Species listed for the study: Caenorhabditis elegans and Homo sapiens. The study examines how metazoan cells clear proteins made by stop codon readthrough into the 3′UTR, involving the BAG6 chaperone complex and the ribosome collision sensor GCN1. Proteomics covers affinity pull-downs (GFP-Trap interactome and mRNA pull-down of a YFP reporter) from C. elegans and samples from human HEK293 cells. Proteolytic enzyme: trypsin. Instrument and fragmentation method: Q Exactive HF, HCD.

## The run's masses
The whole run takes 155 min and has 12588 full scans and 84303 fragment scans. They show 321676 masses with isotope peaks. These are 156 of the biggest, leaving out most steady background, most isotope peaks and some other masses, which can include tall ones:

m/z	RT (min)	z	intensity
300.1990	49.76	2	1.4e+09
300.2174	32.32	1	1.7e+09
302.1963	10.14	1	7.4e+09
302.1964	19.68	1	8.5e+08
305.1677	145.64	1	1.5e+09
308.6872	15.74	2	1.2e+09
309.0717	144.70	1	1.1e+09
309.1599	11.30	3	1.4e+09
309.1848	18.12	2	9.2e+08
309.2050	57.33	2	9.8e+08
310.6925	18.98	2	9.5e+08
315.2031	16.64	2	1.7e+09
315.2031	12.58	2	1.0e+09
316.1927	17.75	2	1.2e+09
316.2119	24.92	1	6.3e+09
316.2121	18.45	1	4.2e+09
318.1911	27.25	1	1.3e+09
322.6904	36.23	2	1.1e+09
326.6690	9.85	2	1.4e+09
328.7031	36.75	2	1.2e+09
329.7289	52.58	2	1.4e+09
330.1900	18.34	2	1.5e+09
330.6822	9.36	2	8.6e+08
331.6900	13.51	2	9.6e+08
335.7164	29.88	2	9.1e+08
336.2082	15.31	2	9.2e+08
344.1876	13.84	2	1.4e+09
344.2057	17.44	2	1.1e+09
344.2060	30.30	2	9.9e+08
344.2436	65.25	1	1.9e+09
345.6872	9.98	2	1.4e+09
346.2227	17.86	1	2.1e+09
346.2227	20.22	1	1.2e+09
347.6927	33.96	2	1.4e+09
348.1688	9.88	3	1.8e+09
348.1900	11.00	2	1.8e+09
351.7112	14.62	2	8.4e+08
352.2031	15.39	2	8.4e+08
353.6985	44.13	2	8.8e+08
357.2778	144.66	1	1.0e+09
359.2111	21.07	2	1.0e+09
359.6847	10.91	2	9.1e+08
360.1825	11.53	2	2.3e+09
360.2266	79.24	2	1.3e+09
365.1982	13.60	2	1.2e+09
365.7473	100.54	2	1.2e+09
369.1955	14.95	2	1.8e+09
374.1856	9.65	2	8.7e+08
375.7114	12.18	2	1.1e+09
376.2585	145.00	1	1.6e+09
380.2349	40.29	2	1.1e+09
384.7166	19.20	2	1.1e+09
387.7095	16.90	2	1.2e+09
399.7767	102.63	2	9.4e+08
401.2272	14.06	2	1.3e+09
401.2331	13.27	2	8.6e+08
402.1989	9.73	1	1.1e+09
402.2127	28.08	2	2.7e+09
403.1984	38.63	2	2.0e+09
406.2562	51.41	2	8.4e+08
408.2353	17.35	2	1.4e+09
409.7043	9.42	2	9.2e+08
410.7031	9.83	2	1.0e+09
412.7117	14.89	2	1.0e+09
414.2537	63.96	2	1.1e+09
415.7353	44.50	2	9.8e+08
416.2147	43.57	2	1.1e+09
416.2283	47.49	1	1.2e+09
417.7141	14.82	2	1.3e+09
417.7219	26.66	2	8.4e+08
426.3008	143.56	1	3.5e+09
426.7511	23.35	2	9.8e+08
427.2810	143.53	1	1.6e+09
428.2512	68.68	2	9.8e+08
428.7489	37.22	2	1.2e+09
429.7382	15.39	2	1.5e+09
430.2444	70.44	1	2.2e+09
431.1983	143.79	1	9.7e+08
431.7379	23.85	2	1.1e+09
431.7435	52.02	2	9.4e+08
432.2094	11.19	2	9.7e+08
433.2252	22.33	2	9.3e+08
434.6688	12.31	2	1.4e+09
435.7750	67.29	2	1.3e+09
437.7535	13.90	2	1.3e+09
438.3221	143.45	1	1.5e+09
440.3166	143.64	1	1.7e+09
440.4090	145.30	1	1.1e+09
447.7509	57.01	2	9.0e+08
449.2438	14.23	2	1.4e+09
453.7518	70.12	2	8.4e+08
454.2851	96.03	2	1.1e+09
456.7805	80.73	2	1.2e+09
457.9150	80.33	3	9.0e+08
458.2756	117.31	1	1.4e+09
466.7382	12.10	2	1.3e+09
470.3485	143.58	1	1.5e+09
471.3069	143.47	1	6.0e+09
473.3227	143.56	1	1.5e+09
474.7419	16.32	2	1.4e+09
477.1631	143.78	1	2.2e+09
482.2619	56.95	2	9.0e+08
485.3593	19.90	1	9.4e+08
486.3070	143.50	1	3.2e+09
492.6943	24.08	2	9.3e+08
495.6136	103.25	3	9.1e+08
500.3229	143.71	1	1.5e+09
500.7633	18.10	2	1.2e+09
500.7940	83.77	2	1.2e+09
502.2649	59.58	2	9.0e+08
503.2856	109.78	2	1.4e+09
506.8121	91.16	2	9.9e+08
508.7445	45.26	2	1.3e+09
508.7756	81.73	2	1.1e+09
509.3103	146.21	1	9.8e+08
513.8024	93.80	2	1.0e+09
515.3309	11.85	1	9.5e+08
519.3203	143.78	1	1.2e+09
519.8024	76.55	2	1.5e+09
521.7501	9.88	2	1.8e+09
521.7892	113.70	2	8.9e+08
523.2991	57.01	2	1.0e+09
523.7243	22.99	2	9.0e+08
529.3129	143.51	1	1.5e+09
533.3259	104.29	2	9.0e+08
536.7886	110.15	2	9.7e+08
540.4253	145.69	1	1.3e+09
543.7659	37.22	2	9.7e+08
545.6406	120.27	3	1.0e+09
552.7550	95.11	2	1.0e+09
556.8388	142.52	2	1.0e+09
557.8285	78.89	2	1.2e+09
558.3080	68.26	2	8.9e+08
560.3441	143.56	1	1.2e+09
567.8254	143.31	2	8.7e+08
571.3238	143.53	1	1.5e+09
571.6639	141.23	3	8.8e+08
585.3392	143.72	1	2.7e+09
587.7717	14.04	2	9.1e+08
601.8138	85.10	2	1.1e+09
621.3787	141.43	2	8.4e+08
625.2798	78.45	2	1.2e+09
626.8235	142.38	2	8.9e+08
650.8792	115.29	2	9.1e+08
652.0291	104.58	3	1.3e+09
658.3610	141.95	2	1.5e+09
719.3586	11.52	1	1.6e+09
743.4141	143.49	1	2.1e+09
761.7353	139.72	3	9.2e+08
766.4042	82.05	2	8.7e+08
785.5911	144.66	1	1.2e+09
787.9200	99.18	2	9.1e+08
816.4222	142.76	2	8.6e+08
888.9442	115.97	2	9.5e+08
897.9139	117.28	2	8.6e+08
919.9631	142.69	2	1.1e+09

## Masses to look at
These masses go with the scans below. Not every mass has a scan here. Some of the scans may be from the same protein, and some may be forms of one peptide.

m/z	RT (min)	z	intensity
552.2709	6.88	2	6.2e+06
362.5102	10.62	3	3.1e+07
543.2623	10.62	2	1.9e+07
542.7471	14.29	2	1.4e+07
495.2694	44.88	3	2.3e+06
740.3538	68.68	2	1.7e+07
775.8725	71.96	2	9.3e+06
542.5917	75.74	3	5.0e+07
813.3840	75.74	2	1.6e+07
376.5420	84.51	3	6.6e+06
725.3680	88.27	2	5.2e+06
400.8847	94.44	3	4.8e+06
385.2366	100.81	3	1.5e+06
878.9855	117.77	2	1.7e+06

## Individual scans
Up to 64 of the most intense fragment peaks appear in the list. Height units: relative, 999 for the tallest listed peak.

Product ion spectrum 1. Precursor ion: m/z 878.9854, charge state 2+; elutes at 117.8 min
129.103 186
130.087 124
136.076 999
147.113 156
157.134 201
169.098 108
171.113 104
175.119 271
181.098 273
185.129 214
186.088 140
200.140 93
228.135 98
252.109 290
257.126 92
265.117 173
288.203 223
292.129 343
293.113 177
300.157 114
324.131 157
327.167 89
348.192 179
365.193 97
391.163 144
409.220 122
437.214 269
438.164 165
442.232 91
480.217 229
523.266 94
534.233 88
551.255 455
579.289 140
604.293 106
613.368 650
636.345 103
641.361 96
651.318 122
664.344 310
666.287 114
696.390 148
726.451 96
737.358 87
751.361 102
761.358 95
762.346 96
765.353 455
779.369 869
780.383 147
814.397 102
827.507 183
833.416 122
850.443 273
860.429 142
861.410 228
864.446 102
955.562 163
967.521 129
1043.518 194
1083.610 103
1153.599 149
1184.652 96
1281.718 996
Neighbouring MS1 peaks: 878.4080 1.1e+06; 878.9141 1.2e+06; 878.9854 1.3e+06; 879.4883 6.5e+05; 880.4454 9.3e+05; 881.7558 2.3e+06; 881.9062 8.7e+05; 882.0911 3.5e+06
Fragment matches: 136.076 imm. Y; 157.134 a2; 175.119 y1; 185.129 b2; 288.203 y2; 327.167 internal QPT; 348.192 b3; 613.368 y5; 641.361 y11++; 696.390 y12-H2O++; 726.451 y6; 955.562 y8; 1083.610 y9; 1281.718 y11
Putative peptide: ALYQPTQQTIPVEIR
Confidence in the match: 0.99

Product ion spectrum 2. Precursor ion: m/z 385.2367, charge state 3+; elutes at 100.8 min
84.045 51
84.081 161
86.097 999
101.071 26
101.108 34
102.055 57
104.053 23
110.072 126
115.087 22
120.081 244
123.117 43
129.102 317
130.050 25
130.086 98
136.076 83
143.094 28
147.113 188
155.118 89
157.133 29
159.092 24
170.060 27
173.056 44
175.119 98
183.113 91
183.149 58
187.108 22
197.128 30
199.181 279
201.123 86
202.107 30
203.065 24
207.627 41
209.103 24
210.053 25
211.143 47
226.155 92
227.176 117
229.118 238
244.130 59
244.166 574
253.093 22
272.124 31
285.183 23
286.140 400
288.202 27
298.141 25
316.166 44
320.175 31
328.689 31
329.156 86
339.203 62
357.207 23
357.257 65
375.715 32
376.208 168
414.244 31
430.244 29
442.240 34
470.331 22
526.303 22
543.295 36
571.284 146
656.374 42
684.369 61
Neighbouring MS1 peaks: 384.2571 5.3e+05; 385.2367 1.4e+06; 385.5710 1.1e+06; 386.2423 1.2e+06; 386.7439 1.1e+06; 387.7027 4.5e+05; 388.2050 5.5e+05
Fragment matches: 84.045 imm. E-H2O; 84.081 imm. K-NH3; 86.097 imm. L/I; 101.108 imm. K; 102.055 imm. E; 129.102 y1-H2O; 130.086 y1-NH3; 147.113 y1; 173.056 b2; 183.149 internal LP-CO; 199.181 internal LL-CO; 211.143 internal LP; 226.155 y2-H2O; 227.176 internal LL; 244.166 y2; 286.140 b5++; 329.156 b3; 414.244 a4; 442.240 b4; 470.331 y4; 571.284 b5; 656.374 a6; 684.369 b6
Putative peptide: GDRIELLLPK
Confidence in the match: 0.99

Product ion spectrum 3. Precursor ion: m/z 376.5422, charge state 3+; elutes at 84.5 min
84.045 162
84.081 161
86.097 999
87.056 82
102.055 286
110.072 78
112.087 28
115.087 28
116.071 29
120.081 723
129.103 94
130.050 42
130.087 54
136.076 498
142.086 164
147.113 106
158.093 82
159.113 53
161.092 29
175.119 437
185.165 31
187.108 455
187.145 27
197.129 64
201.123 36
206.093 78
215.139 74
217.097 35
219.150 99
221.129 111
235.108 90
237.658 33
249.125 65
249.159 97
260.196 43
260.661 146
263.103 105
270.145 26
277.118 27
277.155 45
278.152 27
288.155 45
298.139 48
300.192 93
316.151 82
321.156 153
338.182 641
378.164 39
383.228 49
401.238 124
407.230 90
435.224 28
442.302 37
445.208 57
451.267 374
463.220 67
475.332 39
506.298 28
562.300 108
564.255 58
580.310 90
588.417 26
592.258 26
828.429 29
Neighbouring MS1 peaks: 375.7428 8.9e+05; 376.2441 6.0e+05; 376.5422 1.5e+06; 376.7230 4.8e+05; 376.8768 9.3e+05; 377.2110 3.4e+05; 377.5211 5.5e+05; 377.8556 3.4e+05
Fragment matches: 84.045 imm. E-H2O; 86.097 imm. L/I; 102.055 imm. E; 112.087 imm. R-NH3; 120.081 imm. F; 136.076 imm. Y; 142.086 b2-NH3++; 158.093 y1-NH3; 175.119 y1; 201.123 b3++; 221.129 internal TF-CO; 249.125 internal TF; 249.159 internal IY-CO; 270.145 internal K(+58.01)T-H2O; 277.118 internal FE; 277.155 internal IY; 288.155 internal K(+58.01)T; 300.192 b2; 321.156 y2-NH3; 338.182 y2; 378.164 internal TFE; 383.228 b3-H2O; 401.238 b3; 435.224 internal K(+58.01)TF; 451.267 y3; 562.300 y4-H2O; 580.310 y4; 828.429 y6
Putative peptide: IK(+58.01)TFEIYR
Confidence in the match: 0.75

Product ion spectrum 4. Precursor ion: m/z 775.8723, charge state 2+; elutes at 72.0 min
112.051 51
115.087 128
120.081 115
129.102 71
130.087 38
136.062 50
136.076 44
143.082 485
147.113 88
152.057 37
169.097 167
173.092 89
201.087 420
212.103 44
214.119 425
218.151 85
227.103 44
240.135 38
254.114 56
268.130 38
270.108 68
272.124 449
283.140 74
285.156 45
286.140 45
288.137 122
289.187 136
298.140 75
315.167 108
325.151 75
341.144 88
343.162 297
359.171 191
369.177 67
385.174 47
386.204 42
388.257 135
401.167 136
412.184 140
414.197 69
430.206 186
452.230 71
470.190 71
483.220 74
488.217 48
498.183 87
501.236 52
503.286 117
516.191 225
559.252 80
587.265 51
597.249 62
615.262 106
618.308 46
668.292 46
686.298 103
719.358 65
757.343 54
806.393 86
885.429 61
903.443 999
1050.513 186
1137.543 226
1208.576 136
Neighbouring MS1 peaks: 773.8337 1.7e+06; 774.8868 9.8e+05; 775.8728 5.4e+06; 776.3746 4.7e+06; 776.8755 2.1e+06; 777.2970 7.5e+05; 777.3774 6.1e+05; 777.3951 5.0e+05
Fragment matches: 115.087 a2; 120.081 imm. F; 129.102 y1-H2O; 130.087 y1-NH3; 143.082 b2; 147.113 y1; 173.092 internal AE-CO; 201.087 internal AE; 214.119 b3; 218.151 y2; 254.114 internal AAE-H2O; 268.130 internal PST-H2O; 272.124 internal AAE; 286.140 internal PST; 289.187 y3; 315.167 a4; 325.151 b4-H2O; 343.162 b4; 386.204 a5; 388.257 y4; 401.167 internal PSTD; 414.197 b5; 452.230 y9++; 483.220 b6-H2O; 501.236 b6; 503.286 y5; 516.191 internal PSTDD; 615.262 internal PSTDDV; 618.308 y6; 719.358 y7; 806.393 y8; 885.429 y9-H2O; 903.443 y9; 1050.513 y10; 1137.543 y11; 1208.576 y12
Putative peptide: AAAEASFPSTDDVAAK
Confidence in the match: 0.99

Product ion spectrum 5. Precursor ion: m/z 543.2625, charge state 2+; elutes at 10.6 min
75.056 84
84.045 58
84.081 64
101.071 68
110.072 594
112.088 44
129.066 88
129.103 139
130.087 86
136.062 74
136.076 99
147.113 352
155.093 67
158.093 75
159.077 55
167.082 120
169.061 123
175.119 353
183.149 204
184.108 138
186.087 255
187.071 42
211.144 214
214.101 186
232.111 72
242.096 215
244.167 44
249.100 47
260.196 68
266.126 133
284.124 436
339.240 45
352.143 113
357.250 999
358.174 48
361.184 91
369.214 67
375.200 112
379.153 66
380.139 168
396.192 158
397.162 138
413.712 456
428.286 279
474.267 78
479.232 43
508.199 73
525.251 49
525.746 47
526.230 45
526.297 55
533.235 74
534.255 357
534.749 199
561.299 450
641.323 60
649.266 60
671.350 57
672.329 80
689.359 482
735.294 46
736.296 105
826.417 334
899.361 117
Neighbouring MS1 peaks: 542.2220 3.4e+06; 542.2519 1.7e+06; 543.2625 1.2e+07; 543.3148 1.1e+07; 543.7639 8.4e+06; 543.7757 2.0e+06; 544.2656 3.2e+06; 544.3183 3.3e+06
Fragment matches: 84.045 imm. E-H2O; 101.071 a1; 110.072 imm. H; 112.088 imm. R-NH3; 158.093 y1-NH3; 175.119 y1; 232.111 a2; 242.096 b2-H2O; 266.126 internal HQ; 358.174 y3-NH3; 375.200 y3; 379.153 b3-H2O; 380.139 b3-NH3; 397.162 b3; 413.712 y7++; 474.267 y4; 479.232 y8++; 508.199 b4-NH3; 534.255 parent-H2O++; 534.749 parent-NH3++; 561.299 y5; 671.350 y6-H2O; 672.329 y6-NH3; 689.359 y6; 826.417 y7
Putative peptide: QMHQSVAER
Confidence in the match: 0.99

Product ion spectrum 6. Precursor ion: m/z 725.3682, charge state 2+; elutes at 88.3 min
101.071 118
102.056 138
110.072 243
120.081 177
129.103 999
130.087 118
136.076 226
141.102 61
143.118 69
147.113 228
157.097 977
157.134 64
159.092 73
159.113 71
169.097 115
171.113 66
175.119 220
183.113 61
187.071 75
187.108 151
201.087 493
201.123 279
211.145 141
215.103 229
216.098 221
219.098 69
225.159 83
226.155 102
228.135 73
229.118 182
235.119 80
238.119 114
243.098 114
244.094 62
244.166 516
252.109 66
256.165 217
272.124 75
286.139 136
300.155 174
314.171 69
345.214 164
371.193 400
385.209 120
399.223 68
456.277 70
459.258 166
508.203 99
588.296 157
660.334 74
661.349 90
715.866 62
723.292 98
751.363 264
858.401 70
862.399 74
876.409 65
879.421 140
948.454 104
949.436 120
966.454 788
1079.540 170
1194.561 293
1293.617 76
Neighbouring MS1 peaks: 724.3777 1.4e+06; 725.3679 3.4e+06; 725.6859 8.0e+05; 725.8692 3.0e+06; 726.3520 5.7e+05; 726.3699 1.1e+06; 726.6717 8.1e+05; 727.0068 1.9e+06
Fragment matches: 101.071 imm. Q; 102.056 imm. E; 129.103 a2; 130.087 y1-NH3; 136.076 imm. Y; 147.113 y1; 157.097 b2; 183.113 internal IS-H2O; 187.108 internal VD-CO; 201.123 internal IS; 215.103 internal VD; 216.098 internal SQ; 226.155 y2-H2O; 229.118 internal DI; 244.094 internal EN; 244.166 y2; 256.165 b3; 314.171 internal VVD; 345.214 y3; 371.193 b4; 459.258 y4; 508.203 internal SQYE; 588.296 y5; 751.363 y6; 862.399 y7-NH3; 879.421 y7; 966.454 y8; 1079.540 y9; 1194.561 y10
Putative peptide: GVVDISQYENTPK
Confidence in the match: 0.99

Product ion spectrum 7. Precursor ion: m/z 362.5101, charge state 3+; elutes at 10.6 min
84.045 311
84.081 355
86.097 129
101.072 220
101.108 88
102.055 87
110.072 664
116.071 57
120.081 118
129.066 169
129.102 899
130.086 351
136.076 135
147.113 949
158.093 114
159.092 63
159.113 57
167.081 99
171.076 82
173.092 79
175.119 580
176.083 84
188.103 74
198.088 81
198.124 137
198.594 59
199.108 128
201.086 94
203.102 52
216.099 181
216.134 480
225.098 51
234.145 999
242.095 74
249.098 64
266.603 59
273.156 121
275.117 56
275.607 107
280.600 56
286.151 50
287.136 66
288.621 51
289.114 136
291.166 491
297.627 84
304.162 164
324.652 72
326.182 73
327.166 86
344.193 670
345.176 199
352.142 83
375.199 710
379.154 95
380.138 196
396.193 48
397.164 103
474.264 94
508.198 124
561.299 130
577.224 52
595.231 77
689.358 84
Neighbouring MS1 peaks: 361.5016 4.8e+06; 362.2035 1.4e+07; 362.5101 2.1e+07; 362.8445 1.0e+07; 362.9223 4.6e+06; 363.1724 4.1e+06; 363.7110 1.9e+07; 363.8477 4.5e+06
Same neutral mass as scan 5, in a different charge state and at about the same time. Shared peaks include that scan's b3, y1, y3, y4, y5 and y6.
Fragment matches: 84.045 imm. E-H2O; 101.072 a1; 102.055 imm. E; 110.072 imm. H; 158.093 y1-NH3; 175.119 y1; 188.103 y3++; 242.095 b2-H2O; 286.151 y2-H2O; 287.136 y2-NH3; 297.627 b5-H2O++; 304.162 y2; 375.199 y3; 379.154 b3-H2O; 380.138 b3-NH3; 397.164 b3; 474.264 y4; 508.198 b4-NH3; 561.299 y5; 595.231 b5-NH3; 689.358 y6
Putative peptide: QMHQSVAER
Confidence in the match: 0.99

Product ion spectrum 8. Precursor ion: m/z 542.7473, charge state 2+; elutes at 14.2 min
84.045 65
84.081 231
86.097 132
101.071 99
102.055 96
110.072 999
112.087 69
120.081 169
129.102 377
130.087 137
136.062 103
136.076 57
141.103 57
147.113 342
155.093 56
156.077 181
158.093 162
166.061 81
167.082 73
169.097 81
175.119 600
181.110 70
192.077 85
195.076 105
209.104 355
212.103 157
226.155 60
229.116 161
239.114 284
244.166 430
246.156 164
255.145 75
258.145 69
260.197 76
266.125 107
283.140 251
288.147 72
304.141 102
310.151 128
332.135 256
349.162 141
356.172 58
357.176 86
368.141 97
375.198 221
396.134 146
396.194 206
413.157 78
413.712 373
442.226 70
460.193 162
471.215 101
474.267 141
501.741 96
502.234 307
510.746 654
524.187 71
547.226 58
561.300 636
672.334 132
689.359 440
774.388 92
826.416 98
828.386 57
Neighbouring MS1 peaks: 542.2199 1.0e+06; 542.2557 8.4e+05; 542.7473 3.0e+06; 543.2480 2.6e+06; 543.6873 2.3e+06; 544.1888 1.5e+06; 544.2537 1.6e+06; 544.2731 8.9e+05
Relative to scan 7, this peptide measures about 1.03 Da lighter. Shared peaks include scan 7's y1, y3, y4, y5 and y6. Moved by the same mass: that scan's b3 to 396.134.
Fragment matches: 84.045 a1; 101.071 imm. Q; 102.055 imm. E; 110.072 imm. H; 112.087 imm. R-NH3; 158.093 y1-NH3; 175.119 y1; 195.076 b2-CH4SO; 258.145 internal SVA; 332.135 b3-CH4SO; 368.141 a3; 375.198 y3; 396.134 b3; 413.712 y7++; 460.193 b4-CH4SO; 474.267 y4; 510.746 parent-CH4SO++; 547.226 b5-CH4SO; 561.300 y5; 672.334 y6-NH3; 689.359 y6; 826.416 y7
Putative peptide: (-17.03)-QM(+15.99)HQSVAER
Confidence in the match: 0.99

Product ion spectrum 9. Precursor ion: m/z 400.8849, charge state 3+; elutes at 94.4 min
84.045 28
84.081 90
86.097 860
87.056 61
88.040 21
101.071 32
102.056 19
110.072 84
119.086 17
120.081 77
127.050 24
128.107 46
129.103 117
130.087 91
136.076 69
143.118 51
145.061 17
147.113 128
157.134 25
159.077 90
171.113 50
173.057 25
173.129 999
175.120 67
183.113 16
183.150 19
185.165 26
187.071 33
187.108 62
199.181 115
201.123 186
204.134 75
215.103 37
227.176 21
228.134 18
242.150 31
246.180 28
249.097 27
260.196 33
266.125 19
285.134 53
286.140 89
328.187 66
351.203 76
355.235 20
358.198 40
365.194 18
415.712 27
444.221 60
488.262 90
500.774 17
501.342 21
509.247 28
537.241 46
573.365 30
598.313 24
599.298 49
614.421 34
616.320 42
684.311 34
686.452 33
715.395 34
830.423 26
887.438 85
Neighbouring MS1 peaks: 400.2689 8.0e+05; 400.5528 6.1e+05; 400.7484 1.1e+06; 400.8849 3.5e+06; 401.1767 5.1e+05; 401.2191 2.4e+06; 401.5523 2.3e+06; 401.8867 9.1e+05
Fragment matches: 84.045 imm. Q-NH3; 84.081 imm. K-NH3; 86.097 imm. L/I; 88.040 imm. D; 101.071 imm. Q; 110.072 imm. H; 120.081 imm. F; 129.103 y1-H2O; 130.087 y1-NH3; 143.118 internal LG-CO; 145.061 internal GD-CO; 147.113 y1; 171.113 internal LG; 173.057 internal GD; 173.129 a2; 183.113 b2-H2O; 187.108 y2-NH3; 199.181 internal LL-CO; 201.123 b2; 204.134 y2; 215.103 internal DV; 227.176 internal LL; 228.134 internal VQ; 266.125 internal QH; 285.134 internal HF; 286.140 internal LGD; 351.203 y3; 358.198 y6++; 365.194 internal VQH; 415.712 y7++; 444.221 y8++; 488.262 y4; 599.298 y5-NH3; 616.320 y5; 715.395 y6; 830.423 y7; 887.438 y8
Putative peptide: SLLGDVQHFGK
Confidence in the match: 0.99

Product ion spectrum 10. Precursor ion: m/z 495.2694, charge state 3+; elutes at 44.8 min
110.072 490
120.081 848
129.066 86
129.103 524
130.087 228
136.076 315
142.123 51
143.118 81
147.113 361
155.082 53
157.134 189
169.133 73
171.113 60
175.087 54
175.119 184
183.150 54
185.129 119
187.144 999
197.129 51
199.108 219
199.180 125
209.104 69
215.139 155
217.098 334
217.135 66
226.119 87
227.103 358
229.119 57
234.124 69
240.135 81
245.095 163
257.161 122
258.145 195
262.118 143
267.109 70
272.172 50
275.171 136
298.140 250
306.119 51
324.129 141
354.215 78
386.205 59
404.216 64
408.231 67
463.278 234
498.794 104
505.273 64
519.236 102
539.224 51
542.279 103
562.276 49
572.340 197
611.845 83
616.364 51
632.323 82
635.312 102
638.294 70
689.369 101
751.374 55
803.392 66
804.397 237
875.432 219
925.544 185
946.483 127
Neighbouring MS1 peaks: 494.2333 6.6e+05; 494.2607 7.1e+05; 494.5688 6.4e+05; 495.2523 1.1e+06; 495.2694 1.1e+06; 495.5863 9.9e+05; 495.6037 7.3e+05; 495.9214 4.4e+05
Fragment matches: 120.081 imm. F; 129.103 y1-H2O; 130.087 y1-NH3; 147.113 y1; 226.119 internal APG; 234.124 a2; 245.095 b2-NH3; 257.161 y2-H2O; 258.145 y2-NH3; 262.118 b2; 275.171 y2; 298.140 internal PEA; 354.215 internal PGAK; 408.231 y12+++; 463.278 y9++; 498.794 y10++; 572.340 y5; 611.845 y12++; 638.294 b6-H2O; 925.544 y9
Putative peptide: FNPEAPGAKPTVQK
Confidence in the match: 0.90

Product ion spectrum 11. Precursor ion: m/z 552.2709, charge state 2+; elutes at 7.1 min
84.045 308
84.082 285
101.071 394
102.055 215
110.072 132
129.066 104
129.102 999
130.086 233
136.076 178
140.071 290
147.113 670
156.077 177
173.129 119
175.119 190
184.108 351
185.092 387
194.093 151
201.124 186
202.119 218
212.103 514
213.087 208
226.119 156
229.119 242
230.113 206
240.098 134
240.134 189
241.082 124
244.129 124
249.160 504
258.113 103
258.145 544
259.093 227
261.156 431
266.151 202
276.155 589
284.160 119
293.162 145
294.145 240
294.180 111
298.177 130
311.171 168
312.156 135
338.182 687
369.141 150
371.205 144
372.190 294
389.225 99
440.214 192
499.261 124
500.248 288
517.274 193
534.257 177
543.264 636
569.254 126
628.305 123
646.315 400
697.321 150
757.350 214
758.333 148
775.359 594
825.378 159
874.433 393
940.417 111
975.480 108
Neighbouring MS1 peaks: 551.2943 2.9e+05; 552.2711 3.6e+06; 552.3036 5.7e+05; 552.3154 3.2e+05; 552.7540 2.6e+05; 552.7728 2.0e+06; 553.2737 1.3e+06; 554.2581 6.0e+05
Fragment matches: 84.045 imm. E-H2O; 84.082 imm. K-NH3; 101.071 a1; 102.055 imm. E; 129.102 y1-H2O; 130.086 y1-NH3; 147.113 y1; 173.129 internal TV-CO; 201.124 internal TV; 202.119 a2; 212.103 b2-H2O; 213.087 b2-NH3; 229.119 internal VE; 230.113 b2; 241.082 internal EE-H2O; 244.129 y2-NH3; 259.093 internal EE; 261.156 y2; 311.171 b3-H2O; 312.156 b3-NH3; 371.205 y3-H2O; 372.190 y3-NH3; 440.214 b4-H2O; 499.261 y4-H2O; 500.248 y4-NH3; 517.274 y4; 543.264 parent-H2O++; 569.254 b5-H2O; 628.305 y5-H2O; 646.315 y5; 697.321 b6-H2O; 757.350 y6-H2O; 758.333 y6-NH3; 775.359 y6; 825.378 b7-H2O; 874.433 y7; 975.480 y8
Putative peptide: QTVEEQQNK
Confidence in the match: 0.99

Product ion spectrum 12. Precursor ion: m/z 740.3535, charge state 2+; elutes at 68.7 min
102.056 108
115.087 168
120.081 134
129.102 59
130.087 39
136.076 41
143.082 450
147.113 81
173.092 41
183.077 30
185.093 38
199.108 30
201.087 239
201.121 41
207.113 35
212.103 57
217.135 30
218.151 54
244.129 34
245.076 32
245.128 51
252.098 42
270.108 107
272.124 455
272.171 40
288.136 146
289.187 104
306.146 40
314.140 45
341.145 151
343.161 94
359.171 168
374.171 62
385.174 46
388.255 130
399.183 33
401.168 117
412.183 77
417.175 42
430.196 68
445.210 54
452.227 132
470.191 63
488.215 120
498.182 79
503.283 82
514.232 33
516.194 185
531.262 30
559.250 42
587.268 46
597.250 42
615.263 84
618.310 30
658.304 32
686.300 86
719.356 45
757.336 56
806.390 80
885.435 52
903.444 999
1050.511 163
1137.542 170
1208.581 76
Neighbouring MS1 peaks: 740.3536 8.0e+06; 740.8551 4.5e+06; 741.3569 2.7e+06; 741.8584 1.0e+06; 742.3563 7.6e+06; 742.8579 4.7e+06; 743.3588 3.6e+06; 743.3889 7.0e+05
Relative to scan 4, this peptide measures about 71.04 Da lighter. The peaks in common include that scan's y6, y7, y8, y9, y9++, y10, y11 and y12. Shifted by that mass: that scan's b4 to 272.124 (b3 here), b5 to 343.161 (b4 here), b6 to 430.196 (b5 here).
Fragment matches: 102.056 imm. E; 115.087 a2; 120.081 imm. F; 129.102 y1-H2O; 130.087 y1-NH3; 143.082 b2; 147.113 y1; 173.092 internal AE-CO; 183.077 internal AE-H2O; 185.093 internal PS; 201.087 internal AE; 201.121 y2-NH3; 217.135 internal FP-CO; 218.151 y2; 244.129 a3; 245.128 internal FP; 272.124 b3; 288.136 internal ASF-H2O; 289.187 y3; 306.146 internal ASF; 343.161 b4; 388.255 y4; 401.168 internal PSTD; 412.183 b5-H2O; 430.196 b5; 452.227 y9++; 503.283 y5; 516.194 internal PSTDD; 559.250 b6-H2O; 615.263 internal PSTDDV; 618.310 y6; 719.356 y7; 806.390 y8; 885.435 y9-H2O; 903.444 y9; 1050.511 y10; 1137.542 y11; 1208.581 y12
Putative peptide: AAEASFPSTDDVAAK
Confidence in the match: 0.99

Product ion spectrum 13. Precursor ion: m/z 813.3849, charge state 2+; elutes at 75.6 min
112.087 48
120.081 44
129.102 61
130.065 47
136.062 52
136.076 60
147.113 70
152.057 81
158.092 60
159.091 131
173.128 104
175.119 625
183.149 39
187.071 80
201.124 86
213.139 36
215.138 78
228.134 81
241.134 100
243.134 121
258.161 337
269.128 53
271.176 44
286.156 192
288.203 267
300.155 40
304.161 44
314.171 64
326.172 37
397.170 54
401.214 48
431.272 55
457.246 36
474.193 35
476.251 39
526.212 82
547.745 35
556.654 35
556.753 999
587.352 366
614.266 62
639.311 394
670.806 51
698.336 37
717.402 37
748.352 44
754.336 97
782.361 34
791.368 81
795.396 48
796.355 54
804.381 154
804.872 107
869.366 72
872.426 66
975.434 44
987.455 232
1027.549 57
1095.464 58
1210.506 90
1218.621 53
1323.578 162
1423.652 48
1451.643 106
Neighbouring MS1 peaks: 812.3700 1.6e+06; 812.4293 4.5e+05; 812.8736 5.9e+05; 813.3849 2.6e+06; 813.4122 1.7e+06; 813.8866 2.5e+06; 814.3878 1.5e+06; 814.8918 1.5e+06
Fragment matches: 112.087 imm. R-NH3; 136.076 imm. Y; 158.092 y1-NH3; 159.091 imm. W; 175.119 y1; 258.161 a2; 286.156 b2; 304.161 y2; 474.193 internal DSRD; 476.251 y4; 547.745 y9-H2O++; 556.753 y9++; 614.266 y10++; 639.311 y5; 670.806 y11++; 754.336 y6; 804.381 parent-H2O++; 804.872 parent-NH3++; 869.366 y7; 872.426 b7; 987.455 b8; 1095.464 y9-NH3; 1210.506 y10-NH3; 1323.578 y11-NH3; 1423.652 a12; 1451.643 b12
Putative peptide: WVIDSRDDYATER
Confidence in the match: 0.99

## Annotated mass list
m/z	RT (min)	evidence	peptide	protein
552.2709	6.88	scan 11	QTVEEQQNK	Ulp1 protease family, C-terminal catalytic domain containing protein (Q75MI6)
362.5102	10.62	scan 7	QMHQSVAER	sdhb-1
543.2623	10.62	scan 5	QMHQSVAER	sdhb-1
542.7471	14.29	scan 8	(-17.03)-QM(+15.99)HQSVAER	sdhb-1
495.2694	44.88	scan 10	FNPEAPGAKPTVQK	sdhb-1
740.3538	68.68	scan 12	AAEASFPSTDDVAAK	sdhb-1
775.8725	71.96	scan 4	AAAEASFPSTDDVAAK	sdhb-1
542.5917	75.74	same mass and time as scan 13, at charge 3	WVIDSRDDYATER	sdhb-1
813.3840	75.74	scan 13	WVIDSRDDYATER	sdhb-1
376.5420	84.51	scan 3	IK(+58.01)TFEIYR (uncertain)	sdhb-1, if the peptide is right
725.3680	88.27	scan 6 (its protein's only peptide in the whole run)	GVVDISQYENTPK	pitr-3 (rests on one peptide)
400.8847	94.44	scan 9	SLLGDVQHFGK	gad-3
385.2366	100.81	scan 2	GDRIELLLPK	gad-3
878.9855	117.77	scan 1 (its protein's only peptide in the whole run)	ALYQPTQQTIPVEIR	epg-5 (rests on one peptide)

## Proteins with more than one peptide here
- Scans 2 and 9: 2 peptides of Probable aldehyde oxidase gad-3 (gad-3, Q960A1). These scans cover residues 231-240 and 655-665 of its 1257 residues.
- Scans 4, 5, 7, 8, 10, 12 and 13: 5 peptides of Succinate dehydrogenase [ubiquinone] iron-sulfur subunit, mitochondrial (sdhb-1, Q09545). These scans cover residues 30-45, 61-74, 183-191 and 232-244 of its 298 residues. Scan 3 may belong here too.